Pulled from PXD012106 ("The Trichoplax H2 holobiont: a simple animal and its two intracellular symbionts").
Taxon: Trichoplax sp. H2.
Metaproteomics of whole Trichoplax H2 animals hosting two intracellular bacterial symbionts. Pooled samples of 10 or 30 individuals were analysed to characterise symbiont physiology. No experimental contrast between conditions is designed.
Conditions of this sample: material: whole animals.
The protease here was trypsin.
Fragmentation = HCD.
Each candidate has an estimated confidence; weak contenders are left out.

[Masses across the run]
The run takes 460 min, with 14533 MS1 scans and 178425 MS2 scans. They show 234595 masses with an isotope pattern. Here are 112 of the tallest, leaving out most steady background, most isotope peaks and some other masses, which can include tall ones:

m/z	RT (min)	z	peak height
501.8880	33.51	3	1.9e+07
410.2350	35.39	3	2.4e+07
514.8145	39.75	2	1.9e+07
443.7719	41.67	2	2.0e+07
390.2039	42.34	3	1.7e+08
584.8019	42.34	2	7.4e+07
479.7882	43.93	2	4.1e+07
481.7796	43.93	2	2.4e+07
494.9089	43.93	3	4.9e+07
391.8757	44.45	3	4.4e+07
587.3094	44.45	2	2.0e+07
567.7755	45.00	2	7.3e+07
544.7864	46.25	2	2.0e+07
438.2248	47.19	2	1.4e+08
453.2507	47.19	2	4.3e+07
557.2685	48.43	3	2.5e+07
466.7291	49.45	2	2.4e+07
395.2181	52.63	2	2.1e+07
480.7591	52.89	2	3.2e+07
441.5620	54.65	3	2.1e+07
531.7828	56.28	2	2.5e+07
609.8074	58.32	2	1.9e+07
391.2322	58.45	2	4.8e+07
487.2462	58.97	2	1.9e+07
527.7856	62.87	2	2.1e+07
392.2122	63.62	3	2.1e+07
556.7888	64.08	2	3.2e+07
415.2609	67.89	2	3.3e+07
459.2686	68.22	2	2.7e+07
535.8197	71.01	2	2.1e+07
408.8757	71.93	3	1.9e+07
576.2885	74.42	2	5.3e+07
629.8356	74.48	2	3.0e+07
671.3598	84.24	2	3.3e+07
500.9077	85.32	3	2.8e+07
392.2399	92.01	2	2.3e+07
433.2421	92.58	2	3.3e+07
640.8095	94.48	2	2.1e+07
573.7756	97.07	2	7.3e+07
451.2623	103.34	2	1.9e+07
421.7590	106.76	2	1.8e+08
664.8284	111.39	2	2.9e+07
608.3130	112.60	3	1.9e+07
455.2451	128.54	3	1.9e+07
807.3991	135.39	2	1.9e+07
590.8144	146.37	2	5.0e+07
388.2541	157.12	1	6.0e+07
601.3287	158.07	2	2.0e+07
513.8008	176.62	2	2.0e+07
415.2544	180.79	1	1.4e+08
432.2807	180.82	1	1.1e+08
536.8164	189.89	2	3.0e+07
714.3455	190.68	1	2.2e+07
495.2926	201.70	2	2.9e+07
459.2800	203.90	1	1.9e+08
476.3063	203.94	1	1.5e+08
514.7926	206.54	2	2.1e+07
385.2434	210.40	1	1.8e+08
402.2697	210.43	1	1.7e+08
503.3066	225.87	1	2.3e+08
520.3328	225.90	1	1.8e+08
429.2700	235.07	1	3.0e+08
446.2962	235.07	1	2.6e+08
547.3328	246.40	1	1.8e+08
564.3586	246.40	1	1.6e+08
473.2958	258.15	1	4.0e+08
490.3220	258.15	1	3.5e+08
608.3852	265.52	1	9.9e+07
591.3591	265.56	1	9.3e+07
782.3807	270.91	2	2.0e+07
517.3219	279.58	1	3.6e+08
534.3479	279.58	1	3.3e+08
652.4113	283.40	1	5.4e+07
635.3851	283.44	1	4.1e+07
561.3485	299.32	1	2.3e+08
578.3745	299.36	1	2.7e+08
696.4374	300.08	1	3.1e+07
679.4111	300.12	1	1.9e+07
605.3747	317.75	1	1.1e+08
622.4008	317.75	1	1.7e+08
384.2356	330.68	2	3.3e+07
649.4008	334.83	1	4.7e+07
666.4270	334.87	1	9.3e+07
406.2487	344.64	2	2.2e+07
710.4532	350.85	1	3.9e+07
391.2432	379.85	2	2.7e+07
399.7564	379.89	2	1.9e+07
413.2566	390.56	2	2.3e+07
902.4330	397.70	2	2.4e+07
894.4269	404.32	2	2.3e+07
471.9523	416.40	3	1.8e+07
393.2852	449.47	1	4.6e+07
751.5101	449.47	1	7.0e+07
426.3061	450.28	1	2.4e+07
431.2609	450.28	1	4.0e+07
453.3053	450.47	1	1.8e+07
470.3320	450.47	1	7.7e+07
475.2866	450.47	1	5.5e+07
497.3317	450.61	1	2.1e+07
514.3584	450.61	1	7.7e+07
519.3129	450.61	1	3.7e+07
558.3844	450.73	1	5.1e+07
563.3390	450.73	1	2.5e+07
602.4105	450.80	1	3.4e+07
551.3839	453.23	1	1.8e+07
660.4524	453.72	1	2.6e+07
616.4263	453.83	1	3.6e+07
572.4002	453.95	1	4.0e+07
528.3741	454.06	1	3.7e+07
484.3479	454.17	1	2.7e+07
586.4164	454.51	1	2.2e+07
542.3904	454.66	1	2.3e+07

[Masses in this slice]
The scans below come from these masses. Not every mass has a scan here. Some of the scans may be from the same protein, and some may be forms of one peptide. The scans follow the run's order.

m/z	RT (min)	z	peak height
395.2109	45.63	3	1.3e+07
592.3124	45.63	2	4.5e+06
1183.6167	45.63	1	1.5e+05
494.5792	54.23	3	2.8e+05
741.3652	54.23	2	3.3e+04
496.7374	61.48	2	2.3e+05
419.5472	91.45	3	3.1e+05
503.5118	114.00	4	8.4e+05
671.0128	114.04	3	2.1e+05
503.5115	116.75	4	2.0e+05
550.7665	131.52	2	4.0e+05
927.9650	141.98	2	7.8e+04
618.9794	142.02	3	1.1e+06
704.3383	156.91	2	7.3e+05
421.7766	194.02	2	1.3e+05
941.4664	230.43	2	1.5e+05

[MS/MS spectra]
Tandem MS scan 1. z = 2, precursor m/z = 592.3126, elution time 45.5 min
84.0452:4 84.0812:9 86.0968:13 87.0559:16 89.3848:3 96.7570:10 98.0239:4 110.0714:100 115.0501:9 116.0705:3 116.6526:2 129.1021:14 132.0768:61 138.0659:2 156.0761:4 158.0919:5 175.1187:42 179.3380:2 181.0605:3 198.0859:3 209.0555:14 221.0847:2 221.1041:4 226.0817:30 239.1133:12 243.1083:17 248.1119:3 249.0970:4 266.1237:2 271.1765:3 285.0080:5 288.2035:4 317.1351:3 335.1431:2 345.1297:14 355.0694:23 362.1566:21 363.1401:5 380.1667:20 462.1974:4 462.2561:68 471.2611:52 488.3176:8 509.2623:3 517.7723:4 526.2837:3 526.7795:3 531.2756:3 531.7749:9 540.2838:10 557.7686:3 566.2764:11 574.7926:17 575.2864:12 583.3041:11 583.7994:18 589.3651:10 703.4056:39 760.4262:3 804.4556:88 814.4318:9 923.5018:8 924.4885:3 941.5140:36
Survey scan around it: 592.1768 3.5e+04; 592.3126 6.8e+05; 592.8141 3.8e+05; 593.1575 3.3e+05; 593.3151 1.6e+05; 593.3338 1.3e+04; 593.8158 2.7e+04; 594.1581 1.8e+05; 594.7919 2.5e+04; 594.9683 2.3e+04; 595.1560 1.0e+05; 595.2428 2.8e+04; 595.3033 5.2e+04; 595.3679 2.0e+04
ID: NQHTNTSLIR (confident, 99%)
Source protein: Large ribosomal subunit protein eL33 (TRIADDRAFT_35944, B3RTX8, Trichoplax adhaerens)
Fragment matches: [(84.0452, "imm(Q-NH3)"), (86.0968, "imm(L/I)"), (87.0559, "a1"), (110.0714, "imm(H)"), (158.0919, "y1-NH3"), (175.1187, "y1"), (221.1041, "internal-HT-H2O"), (226.0817, "b2-NH3"), (239.1133, "internal-HT"), (243.1083, "b2"), (266.1237, "internal-QH"), (271.1765, "y2-NH3"), (288.2035, "y2"), (362.1566, "b3-H2O"), (363.1401, "b3-NH3"), (380.1667, "b3"), (462.2561, "y8-H2O²⁺"), (471.2611, "y8²⁺"), (488.3176, "y4"), (526.2837, "y9-H2O²⁺"), (526.7795, "y9-NH3²⁺"), (583.3041, "parent-H2O²⁺"), (583.7994, "parent-NH3²⁺"), (589.3651, "y5"), (703.4056, "y6"), (804.4556, "y7"), (923.5018, "y8-H2O"), (924.4885, "y8-NH3"), (941.5140, "y8")]

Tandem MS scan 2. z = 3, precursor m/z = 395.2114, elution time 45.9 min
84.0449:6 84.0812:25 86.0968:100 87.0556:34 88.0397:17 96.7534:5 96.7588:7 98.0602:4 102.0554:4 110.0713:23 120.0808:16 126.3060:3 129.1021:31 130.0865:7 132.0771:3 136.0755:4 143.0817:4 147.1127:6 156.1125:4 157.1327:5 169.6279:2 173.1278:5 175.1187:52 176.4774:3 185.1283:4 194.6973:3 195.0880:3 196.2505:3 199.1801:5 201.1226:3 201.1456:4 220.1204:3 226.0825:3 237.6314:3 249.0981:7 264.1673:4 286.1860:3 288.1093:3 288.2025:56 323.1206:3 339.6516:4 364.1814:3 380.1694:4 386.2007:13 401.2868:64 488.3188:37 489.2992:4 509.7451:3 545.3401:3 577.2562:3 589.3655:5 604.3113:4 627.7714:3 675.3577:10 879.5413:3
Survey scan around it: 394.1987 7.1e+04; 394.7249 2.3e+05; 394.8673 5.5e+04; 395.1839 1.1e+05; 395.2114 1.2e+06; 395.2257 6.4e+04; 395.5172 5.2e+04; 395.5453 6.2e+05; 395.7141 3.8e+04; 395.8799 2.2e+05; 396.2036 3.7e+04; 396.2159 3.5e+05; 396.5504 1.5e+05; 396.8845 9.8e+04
Same neutral mass as scan 1, in a different charge state and at about the same time. Shared peaks include that scan's b3, y1, y2, y4 and y5.
ID: NQHTNTSLIR (confident, 98%)
Source protein: Large ribosomal subunit protein eL33 (TRIADDRAFT_35944, B3RTX8, Trichoplax adhaerens)
Fragment matches: [(84.0449, "imm(Q-NH3)"), (86.0968, "imm(L/I)"), (87.0556, "a1"), (110.0713, "imm(H)"), (173.1278, "internal-SL-CO"), (175.1187, "y1"), (201.1226, "internal-SL"), (201.1456, "y3²⁺"), (226.0825, "b2-NH3"), (288.2025, "y2"), (339.6516, "b6-H2O²⁺"), (380.1694, "b3"), (401.2868, "y3"), (488.3188, "y4"), (589.3655, "y5")]

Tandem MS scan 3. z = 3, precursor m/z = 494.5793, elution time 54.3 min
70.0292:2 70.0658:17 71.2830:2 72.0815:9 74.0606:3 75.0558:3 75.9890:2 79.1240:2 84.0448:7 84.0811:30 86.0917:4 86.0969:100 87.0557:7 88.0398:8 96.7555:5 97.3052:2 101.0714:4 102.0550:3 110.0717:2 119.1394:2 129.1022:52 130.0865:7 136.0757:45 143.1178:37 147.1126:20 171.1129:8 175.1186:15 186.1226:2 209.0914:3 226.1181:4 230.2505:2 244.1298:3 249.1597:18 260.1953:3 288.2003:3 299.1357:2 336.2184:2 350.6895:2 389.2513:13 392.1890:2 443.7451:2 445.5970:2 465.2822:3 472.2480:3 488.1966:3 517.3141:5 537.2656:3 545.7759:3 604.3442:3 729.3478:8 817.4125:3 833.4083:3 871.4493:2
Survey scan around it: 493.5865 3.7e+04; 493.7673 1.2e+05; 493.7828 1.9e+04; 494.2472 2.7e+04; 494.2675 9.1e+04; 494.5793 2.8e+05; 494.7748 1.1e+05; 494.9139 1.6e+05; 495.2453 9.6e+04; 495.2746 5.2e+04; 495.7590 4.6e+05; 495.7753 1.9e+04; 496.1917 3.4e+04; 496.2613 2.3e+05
ID: LYDKEDNSQTLR (confident, 99%)
Source protein: Glucose-6-phosphate 1-dehydrogenase (TRIADDRAFT_20384, B3RLE2, Trichoplax adhaerens)
Fragment matches: [(74.0606, "imm(T)"), (84.0448, "imm(E-H2O)"), (84.0811, "imm(K-NH3)"), (86.0969, "imm(L/I)"), (87.0557, "imm(N)"), (88.0398, "imm(D)"), (101.0714, "imm(Q)"), (102.0550, "imm(E)"), (136.0757, "imm(Y)"), (175.1186, "y1"), (186.1226, "y3-H2O²⁺"), (244.1298, "internal-DK"), (249.1597, "a2"), (288.2003, "y2"), (350.6895, "y6-H2O²⁺"), (389.2513, "y3"), (392.1890, "b3"), (488.1966, "internal-DKED"), (517.3141, "y4"), (537.2656, "y9-NH3²⁺"), (545.7759, "y9²⁺"), (604.3442, "y5"), (833.4083, "y7")]

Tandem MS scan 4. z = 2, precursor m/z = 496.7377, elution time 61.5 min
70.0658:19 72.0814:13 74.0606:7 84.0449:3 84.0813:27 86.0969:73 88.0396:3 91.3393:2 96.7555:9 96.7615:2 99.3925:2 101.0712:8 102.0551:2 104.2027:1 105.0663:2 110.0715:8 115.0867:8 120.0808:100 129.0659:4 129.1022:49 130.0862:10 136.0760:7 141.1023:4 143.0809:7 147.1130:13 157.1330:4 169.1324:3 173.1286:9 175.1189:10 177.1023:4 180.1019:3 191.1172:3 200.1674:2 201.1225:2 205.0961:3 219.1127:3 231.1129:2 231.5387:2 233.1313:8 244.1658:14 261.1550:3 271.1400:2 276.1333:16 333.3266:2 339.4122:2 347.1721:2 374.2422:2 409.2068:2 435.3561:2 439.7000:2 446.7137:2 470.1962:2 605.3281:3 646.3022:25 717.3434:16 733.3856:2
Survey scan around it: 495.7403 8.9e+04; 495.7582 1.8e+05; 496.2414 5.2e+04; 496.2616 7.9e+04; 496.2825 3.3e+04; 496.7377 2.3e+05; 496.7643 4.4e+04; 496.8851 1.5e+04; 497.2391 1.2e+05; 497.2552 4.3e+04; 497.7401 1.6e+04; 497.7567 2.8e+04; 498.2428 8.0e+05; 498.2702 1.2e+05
ID: AGFAGEDTPK (confident, 98%)
Source protein: Actin-like protein 6A (TRIADDRAFT_29808, B3S5L8, Trichoplax adhaerens)
Fragment matches: [(70.0658, "imm(P)"), (74.0606, "imm(T)"), (84.0449, "imm(E-H2O)"), (84.0813, "imm(K-NH3)"), (88.0396, "imm(D)"), (101.0712, "a2"), (102.0551, "imm(E)"), (120.0808, "imm(F)"), (129.0659, "b2"), (129.1022, "y1-H2O"), (130.0862, "y1-NH3"), (147.1130, "y1"), (177.1023, "internal-GF-CO"), (191.1172, "internal-FA-CO"), (205.0961, "internal-GF"), (219.1127, "internal-FA"), (244.1658, "y2"), (276.1333, "b3"), (347.1721, "b4"), (646.3022, "y6"), (717.3434, "y7")]

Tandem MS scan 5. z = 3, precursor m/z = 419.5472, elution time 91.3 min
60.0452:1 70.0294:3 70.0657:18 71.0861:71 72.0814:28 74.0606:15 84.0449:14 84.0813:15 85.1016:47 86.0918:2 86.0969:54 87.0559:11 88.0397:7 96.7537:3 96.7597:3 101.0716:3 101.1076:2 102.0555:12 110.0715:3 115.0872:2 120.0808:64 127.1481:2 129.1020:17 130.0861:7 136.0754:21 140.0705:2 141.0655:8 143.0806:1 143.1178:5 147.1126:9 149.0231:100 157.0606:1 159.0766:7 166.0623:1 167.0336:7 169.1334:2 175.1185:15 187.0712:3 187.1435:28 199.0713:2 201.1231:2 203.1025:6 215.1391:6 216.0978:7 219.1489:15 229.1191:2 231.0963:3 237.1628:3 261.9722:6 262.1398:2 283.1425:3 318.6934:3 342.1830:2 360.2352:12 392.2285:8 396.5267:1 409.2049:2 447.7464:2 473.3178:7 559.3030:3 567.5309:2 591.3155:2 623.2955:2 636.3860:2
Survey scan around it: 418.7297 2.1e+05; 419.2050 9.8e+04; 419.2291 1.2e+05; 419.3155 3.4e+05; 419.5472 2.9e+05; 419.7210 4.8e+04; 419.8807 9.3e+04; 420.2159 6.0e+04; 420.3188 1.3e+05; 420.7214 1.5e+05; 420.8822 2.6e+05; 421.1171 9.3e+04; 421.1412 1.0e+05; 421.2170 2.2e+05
ID: NETEFYLGKR (probable, 90%)
Source protein: Large ribosomal subunit protein eL33 (TRIADDRAFT_35944, B3RTX8, Trichoplax adhaerens)
Fragment matches: [(74.0606, "imm(T)"), (84.0449, "imm(E-H2O)"), (84.0813, "imm(K-NH3)"), (86.0969, "imm(L/I)"), (87.0559, "a1"), (101.1076, "imm(K)"), (102.0555, "imm(E)"), (120.0808, "imm(F)"), (136.0754, "imm(Y)"), (175.1185, "y1"), (216.0978, "a2"), (237.1628, "y4²⁺"), (318.6934, "y5²⁺"), (360.2352, "y3"), (392.2285, "y6²⁺"), (447.7464, "y7-H2O²⁺"), (473.3178, "y4"), (636.3860, "y5")]

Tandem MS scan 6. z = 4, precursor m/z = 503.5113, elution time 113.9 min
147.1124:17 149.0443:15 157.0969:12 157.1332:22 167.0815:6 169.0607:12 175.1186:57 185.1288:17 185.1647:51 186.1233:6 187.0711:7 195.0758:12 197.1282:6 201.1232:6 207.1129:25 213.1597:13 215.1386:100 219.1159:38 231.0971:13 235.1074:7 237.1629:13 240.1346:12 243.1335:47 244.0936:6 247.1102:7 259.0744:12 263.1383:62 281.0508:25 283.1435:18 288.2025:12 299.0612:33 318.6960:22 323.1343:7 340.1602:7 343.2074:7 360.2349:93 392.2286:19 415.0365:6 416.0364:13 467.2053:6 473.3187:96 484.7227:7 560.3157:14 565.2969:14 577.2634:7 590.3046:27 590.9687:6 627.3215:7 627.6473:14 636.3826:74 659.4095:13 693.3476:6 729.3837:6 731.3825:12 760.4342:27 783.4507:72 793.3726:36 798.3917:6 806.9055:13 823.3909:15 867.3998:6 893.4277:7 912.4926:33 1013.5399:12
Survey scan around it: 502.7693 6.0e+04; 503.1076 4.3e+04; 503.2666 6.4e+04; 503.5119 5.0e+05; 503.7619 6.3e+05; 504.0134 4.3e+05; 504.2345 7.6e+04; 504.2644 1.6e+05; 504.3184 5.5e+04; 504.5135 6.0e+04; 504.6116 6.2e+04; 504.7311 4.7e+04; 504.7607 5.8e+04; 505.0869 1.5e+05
Compared with scan 5, the neutral mass is about 754.40 Da heavier. Recurring here: that scan's y1, y3, y4, y4²⁺, y5, y5²⁺ and y6²⁺.
ID: IEGVNNKNETEFYLGKR (confident, 99%)
Source protein: Large ribosomal subunit protein eL33 (TRIADDRAFT_35944, B3RTX8, Trichoplax adhaerens)
Fragment matches: [(157.0969, "internal-GV"), (169.0607, "internal-EG-H2O"), (175.1186, "y1"), (186.1233, "internal-GK"), (187.0711, "internal-EG"), (215.1386, "a2"), (231.0971, "internal-ET"), (237.1629, "y4²⁺"), (243.1335, "b2"), (244.0936, "internal-NE"), (318.6960, "y5²⁺"), (343.2074, "y3-NH3"), (360.2349, "y3"), (392.2286, "y6²⁺"), (473.3187, "y4"), (590.3046, "y15³⁺"), (636.3826, "y5"), (783.4507, "y6"), (798.3917, "y13-NH3²⁺"), (806.9055, "y13²⁺"), (912.4926, "y7"), (1013.5399, "y8")]

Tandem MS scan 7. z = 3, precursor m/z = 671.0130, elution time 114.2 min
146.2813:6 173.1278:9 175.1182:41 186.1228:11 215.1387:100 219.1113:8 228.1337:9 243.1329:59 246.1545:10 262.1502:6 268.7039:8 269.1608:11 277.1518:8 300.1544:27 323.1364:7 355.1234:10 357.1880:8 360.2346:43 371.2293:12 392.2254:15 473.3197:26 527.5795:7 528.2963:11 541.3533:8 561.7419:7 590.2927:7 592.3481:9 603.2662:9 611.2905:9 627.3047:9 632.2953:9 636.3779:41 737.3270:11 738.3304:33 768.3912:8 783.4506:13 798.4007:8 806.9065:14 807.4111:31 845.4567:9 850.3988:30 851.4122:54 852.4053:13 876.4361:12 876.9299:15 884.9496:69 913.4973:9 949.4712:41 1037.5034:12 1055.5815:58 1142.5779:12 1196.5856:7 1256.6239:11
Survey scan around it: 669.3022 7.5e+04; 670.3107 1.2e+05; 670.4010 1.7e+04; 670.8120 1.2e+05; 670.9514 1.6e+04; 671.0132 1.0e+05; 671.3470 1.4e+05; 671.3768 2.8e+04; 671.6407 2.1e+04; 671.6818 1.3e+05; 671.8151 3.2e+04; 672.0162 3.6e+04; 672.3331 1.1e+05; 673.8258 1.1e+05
The same neutral mass as scan 6, in a different charge state and at about the same time. Shared peaks include scan 6's b2, y1, y3, y4, y5, y6, y6²⁺ and y13²⁺.
ID: IEGVNNKNETEFYLGKR (confident, 99%)
Source protein: Large ribosomal subunit protein eL33 (TRIADDRAFT_35944, B3RTX8, Trichoplax adhaerens)
Fragment matches: [(175.1182, "y1"), (186.1228, "internal-GK"), (215.1387, "a2"), (243.1329, "b2"), (277.1518, "internal-YL"), (300.1544, "b3"), (357.1880, "internal-NNK"), (360.2346, "y3"), (392.2254, "y6²⁺"), (473.3197, "y4"), (627.3047, "b6"), (636.3779, "y5"), (783.4506, "y6"), (806.9065, "y13²⁺"), (876.4361, "y15-NH3²⁺"), (876.9299, "y15-NH3²⁺+i"), (884.9496, "y15²⁺"), (949.4712, "y16²⁺"), (1142.5779, "y9"), (1256.6239, "y10")]

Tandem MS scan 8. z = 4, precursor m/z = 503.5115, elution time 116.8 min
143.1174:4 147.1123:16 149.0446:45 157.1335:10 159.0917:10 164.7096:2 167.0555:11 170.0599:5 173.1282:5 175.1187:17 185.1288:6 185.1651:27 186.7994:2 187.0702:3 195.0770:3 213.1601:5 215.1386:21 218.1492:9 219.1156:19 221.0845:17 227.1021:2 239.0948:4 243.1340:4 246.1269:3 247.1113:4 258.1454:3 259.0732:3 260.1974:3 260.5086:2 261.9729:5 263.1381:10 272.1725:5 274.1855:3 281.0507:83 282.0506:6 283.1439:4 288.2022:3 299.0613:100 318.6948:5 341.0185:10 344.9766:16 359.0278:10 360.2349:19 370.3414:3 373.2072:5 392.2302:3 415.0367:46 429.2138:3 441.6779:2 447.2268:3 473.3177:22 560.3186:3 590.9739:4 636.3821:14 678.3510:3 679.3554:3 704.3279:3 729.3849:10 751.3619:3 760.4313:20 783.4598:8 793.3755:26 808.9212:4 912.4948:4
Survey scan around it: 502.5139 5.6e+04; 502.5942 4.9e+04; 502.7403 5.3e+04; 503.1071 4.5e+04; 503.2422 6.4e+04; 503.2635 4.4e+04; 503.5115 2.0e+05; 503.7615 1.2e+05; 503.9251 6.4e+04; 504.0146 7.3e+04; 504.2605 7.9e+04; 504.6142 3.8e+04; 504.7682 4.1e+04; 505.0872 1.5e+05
The same neutral mass as scan 7, in a different charge state, but 3 min later. The peaks in common include scan 7's b2, y1, y3, y4, y5 and y6²⁺.
ID: IEGVNNKNETEFYLGKR (probable, 90%)
Source protein: Large ribosomal subunit protein eL33 (TRIADDRAFT_35944, B3RTX8, Trichoplax adhaerens)
Fragment matches: [(175.1187, "y1"), (215.1386, "a2"), (243.1340, "b2"), (318.6948, "y5²⁺"), (360.2349, "y3"), (392.2302, "y6²⁺"), (473.3177, "y4"), (636.3821, "y5"), (912.4948, "y7")]

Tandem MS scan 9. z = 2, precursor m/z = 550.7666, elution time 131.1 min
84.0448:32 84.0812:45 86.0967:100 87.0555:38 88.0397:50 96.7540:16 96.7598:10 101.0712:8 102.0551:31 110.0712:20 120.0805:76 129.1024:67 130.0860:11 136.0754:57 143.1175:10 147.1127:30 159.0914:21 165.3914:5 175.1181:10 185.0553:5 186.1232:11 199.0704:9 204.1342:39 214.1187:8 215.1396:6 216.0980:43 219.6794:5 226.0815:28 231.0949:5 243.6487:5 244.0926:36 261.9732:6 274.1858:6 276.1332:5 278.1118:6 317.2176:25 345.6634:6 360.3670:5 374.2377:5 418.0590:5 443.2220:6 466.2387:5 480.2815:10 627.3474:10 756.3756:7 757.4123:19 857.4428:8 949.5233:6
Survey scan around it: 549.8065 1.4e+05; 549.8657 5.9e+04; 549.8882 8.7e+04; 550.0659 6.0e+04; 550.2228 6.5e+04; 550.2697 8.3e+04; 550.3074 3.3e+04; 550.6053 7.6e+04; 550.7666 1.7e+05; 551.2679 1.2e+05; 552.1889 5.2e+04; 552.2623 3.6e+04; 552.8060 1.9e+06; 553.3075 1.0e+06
Against scan 5, this peptide measures about 156.10 Da lighter. Moved by the same mass: that scan's y3 to 204.1342 (y2 here), y4 to 317.2176 (y3 here), y5 to 480.2815 (y4 here).
ID: NETEFYLGK (confident, 99%)
Source protein: Large ribosomal subunit protein eL33 (TRIADDRAFT_35944, B3RTX8, Trichoplax adhaerens)
Fragment matches: [(84.0448, "imm(E-H2O)"), (84.0812, "imm(K-NH3)"), (86.0967, "imm(L/I)"), (87.0555, "a1"), (102.0551, "imm(E)"), (120.0805, "imm(F)"), (129.1024, "y1-H2O"), (130.0860, "y1-NH3"), (136.0754, "imm(Y)"), (147.1127, "y1"), (186.1232, "y2-H2O"), (204.1342, "y2"), (216.0980, "a2"), (226.0815, "b2-H2O"), (244.0926, "b2"), (317.2176, "y3"), (480.2815, "y4"), (627.3474, "y5"), (857.4428, "y7")]

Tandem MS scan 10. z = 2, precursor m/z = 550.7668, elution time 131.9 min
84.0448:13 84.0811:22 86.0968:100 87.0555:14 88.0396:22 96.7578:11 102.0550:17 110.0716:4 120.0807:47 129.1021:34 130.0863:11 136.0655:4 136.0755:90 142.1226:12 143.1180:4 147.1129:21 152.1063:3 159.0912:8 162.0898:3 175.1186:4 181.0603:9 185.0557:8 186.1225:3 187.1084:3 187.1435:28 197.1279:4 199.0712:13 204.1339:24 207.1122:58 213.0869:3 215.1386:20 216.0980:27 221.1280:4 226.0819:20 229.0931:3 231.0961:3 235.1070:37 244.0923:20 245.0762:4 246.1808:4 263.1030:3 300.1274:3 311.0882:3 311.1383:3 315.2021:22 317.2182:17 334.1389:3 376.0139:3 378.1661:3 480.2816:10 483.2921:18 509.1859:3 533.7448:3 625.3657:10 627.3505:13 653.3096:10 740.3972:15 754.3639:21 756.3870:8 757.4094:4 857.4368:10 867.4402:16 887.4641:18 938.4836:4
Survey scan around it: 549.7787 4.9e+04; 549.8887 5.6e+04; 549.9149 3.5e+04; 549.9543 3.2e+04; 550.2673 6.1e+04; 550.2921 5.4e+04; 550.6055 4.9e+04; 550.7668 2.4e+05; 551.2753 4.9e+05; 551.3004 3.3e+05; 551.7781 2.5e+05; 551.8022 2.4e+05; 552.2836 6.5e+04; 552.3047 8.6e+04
The same precursor as scan 9. Recurring here: that scan's b2, y1, y2, y3, y4, y5 and y7.
ID: NETEFYLGK (confident, 99%)
Source protein: Large ribosomal subunit protein eL33 (TRIADDRAFT_35944, B3RTX8, Trichoplax adhaerens)
Fragment matches: [(84.0448, "imm(E-H2O)"), (84.0811, "imm(K-NH3)"), (86.0968, "imm(L/I)"), (87.0555, "a1"), (102.0550, "imm(E)"), (120.0807, "imm(F)"), (129.1021, "y1-H2O"), (130.0863, "y1-NH3"), (136.0755, "imm(Y)"), (147.1129, "y1"), (186.1225, "y2-H2O"), (187.1084, "y2-NH3"), (204.1339, "y2"), (213.0869, "internal-ET-H2O"), (216.0980, "a2"), (226.0819, "b2-H2O"), (231.0961, "internal-ET"), (244.0923, "b2"), (311.1383, "internal-FY"), (317.2182, "y3"), (378.1661, "internal-TEF"), (480.2816, "y4"), (627.3505, "y5"), (756.3870, "y6"), (857.4368, "y7")]
Probable second peptide in the scan: YALTYDEVK, charge 2, m/z 551.28; its peaks: b2 235.1070, y2 246.1808, y5 653.3096, y6 754.3639, y7 867.4402, y8 938.4836

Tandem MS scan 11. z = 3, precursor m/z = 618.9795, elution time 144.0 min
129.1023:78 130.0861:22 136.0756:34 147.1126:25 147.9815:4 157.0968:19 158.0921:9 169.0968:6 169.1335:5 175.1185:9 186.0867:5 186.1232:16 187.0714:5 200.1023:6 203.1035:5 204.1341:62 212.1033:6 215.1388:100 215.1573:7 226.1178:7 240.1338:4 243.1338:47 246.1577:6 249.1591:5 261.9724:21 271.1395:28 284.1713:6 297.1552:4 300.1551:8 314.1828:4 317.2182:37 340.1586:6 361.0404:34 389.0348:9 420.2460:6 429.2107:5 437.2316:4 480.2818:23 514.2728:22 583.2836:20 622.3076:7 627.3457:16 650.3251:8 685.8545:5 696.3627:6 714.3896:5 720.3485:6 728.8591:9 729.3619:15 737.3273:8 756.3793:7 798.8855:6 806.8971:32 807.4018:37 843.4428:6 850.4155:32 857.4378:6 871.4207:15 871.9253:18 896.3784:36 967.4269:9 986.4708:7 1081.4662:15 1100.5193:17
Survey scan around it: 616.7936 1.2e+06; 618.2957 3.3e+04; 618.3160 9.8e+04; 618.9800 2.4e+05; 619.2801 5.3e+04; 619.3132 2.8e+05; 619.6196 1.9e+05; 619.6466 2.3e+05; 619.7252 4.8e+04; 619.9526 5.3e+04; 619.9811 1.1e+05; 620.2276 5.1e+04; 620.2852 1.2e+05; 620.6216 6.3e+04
Relative to scan 6, the neutral mass is about 156.10 Da lighter. The peaks in common include scan 6's b2. Shifted by that mass, divided by the ion's charge: scan 6's y3 to 204.1341 (y2 here), y4 to 317.2182 (y3 here), y5 to 480.2818 (y4 here), y6 to 627.3457 (y5 here), y6²⁺ to 314.1828 (y5²⁺ here).
ID: IEGVNNKNETEFYLGK (confident, 99%)
Source protein: Large ribosomal subunit protein eL33 (TRIADDRAFT_35944, B3RTX8, Trichoplax adhaerens)
Fragment matches: [(129.1023, "y1-H2O"), (130.0861, "y1-NH3"), (136.0756, "imm(Y)"), (147.1126, "y1"), (157.0968, "internal-GV"), (186.1232, "y2-H2O"), (187.0714, "internal-EG"), (204.1341, "y2"), (215.1388, "a2"), (243.1338, "b2"), (271.1395, "internal-GVN"), (300.1551, "b3"), (314.1828, "y5²⁺"), (317.2182, "y3"), (480.2818, "y4"), (627.3457, "y5"), (720.3485, "y12-NH3²⁺"), (728.8591, "y12²⁺"), (729.3619, "y12²⁺+i"), (806.8971, "y14²⁺"), (807.4018, "y14²⁺+i"), (857.4378, "y7"), (871.4207, "y15²⁺"), (871.9253, "y15²⁺+i"), (986.4708, "y8"), (1100.5193, "y9")]

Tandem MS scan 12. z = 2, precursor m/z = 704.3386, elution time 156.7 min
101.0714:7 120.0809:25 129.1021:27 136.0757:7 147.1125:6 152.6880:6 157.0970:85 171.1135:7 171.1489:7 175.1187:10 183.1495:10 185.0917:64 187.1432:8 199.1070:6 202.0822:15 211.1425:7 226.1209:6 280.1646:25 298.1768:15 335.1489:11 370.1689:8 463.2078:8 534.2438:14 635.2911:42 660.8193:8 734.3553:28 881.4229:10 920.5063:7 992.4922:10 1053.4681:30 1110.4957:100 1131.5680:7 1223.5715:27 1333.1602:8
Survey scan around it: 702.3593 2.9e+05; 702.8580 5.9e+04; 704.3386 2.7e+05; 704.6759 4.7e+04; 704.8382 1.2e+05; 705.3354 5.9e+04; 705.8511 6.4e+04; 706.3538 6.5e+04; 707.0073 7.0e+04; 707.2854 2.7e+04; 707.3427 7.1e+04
ID: SPLGGDFVTAQC[Carbamidomethyl]R (confident, 99%)
Source protein: Actin-like protein 6A (TRIADDRAFT_29808, B3S5L8, Trichoplax adhaerens)
Fragment matches: [(101.0714, "imm(Q)"), (120.0809, "imm(F)"), (157.0970, "a2"), (171.1135, "internal-LG"), (175.1187, "y1"), (183.1495, "internal-PL-CO"), (185.0917, "b2"), (211.1425, "internal-PL"), (280.1646, "b3-H2O"), (298.1768, "b3"), (335.1489, "y2"), (463.2078, "y3"), (534.2438, "y4"), (635.2911, "y5"), (660.8193, "y12²⁺"), (734.3553, "y6"), (881.4229, "y7"), (1053.4681, "y9"), (1110.4957, "y10"), (1223.5715, "y11")]

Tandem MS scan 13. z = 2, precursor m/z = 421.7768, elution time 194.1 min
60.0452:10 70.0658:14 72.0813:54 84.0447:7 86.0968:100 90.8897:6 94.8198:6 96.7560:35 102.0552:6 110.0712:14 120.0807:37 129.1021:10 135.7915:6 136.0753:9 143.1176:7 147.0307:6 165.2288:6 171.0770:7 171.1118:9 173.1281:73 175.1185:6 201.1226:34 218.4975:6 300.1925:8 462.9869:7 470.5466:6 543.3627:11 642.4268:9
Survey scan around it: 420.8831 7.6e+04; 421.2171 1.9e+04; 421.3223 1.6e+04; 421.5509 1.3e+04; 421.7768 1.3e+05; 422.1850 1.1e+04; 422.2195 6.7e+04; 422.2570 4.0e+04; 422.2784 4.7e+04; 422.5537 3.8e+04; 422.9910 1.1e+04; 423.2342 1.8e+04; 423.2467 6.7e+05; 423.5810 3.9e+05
ID: SLVAALIR (likely, 80%); or something unlisted (unlikely, 20%)
Source protein: Large ribosomal subunit protein bL17m (TRIADDRAFT_7208, B3SCT2, Trichoplax adhaerens), if the peptide is right
Fragment matches: [(60.0452, "a1"), (72.0813, "imm(V)"), (86.0968, "imm(L/I)"), (143.1176, "internal-VA-CO"), (171.1118, "internal-VA"), (173.1281, "a2"), (175.1185, "y1"), (201.1226, "b2"), (300.1925, "b3"), (543.3627, "y5"), (642.4268, "y6")]

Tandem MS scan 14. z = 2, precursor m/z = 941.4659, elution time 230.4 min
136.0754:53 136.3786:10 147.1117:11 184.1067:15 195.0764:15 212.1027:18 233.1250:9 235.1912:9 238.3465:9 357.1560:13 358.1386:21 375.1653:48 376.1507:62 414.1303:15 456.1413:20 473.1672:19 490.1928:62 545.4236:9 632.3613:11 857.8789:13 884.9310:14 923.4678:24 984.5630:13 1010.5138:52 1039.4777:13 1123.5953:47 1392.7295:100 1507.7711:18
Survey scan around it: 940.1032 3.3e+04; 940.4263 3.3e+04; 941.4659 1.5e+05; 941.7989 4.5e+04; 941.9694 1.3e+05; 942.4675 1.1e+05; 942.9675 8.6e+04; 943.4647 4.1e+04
ID: no reliable match

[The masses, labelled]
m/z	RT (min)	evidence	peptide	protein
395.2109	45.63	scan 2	NQHTNTSLIR	Large ribosomal subunit protein eL33 (B3RTX8)
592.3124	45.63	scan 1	NQHTNTSLIR	Large ribosomal subunit protein eL33 (B3RTX8)
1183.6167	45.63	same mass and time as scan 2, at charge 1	NQHTNTSLIR	Large ribosomal subunit protein eL33 (B3RTX8)
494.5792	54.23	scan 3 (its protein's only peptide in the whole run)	LYDKEDNSQTLR	Glucose-6-phosphate 1-dehydrogenase (B3RLE2) (rests on one peptide)
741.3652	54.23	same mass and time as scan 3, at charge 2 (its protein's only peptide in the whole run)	LYDKEDNSQTLR	Glucose-6-phosphate 1-dehydrogenase (B3RLE2) (rests on one peptide)
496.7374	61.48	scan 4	AGFAGEDTPK	Actin-like protein 6A (B3S5L8)
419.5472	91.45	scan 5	NETEFYLGKR	Large ribosomal subunit protein eL33 (B3RTX8)
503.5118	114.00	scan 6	IEGVNNKNETEFYLGKR	Large ribosomal subunit protein eL33 (B3RTX8)
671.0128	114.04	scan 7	IEGVNNKNETEFYLGKR	Large ribosomal subunit protein eL33 (B3RTX8)
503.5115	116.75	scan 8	IEGVNNKNETEFYLGKR	Large ribosomal subunit protein eL33 (B3RTX8)
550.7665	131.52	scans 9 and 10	NETEFYLGK	Large ribosomal subunit protein eL33 (B3RTX8)
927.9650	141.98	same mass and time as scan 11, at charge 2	IEGVNNKNETEFYLGK	Large ribosomal subunit protein eL33 (B3RTX8)
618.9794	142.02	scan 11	IEGVNNKNETEFYLGK	Large ribosomal subunit protein eL33 (B3RTX8)
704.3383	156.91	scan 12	SPLGGDFVTAQC[Carbamidomethyl]R	Actin-like protein 6A (B3S5L8)
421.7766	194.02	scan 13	SLVAALIR (uncertain)	Large ribosomal subunit protein bL17m (B3SCT2), if the peptide is right
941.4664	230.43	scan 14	unknown	-

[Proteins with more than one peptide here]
- Scans 1, 2, 5, 6, 7, 8, 9, 10 and 11: 5 peptides of Large ribosomal subunit protein eL33 (TRIADDRAFT_35944, B3RTX8, Trichoplax adhaerens). These scans cover residues 22-48 of its 115 residues.
- Scans 4 and 12: 2 peptides of Actin-like protein 6A (TRIADDRAFT_29808, B3S5L8, Trichoplax adhaerens). These scans cover residues 25-34 and 197-209 of its 432 residues.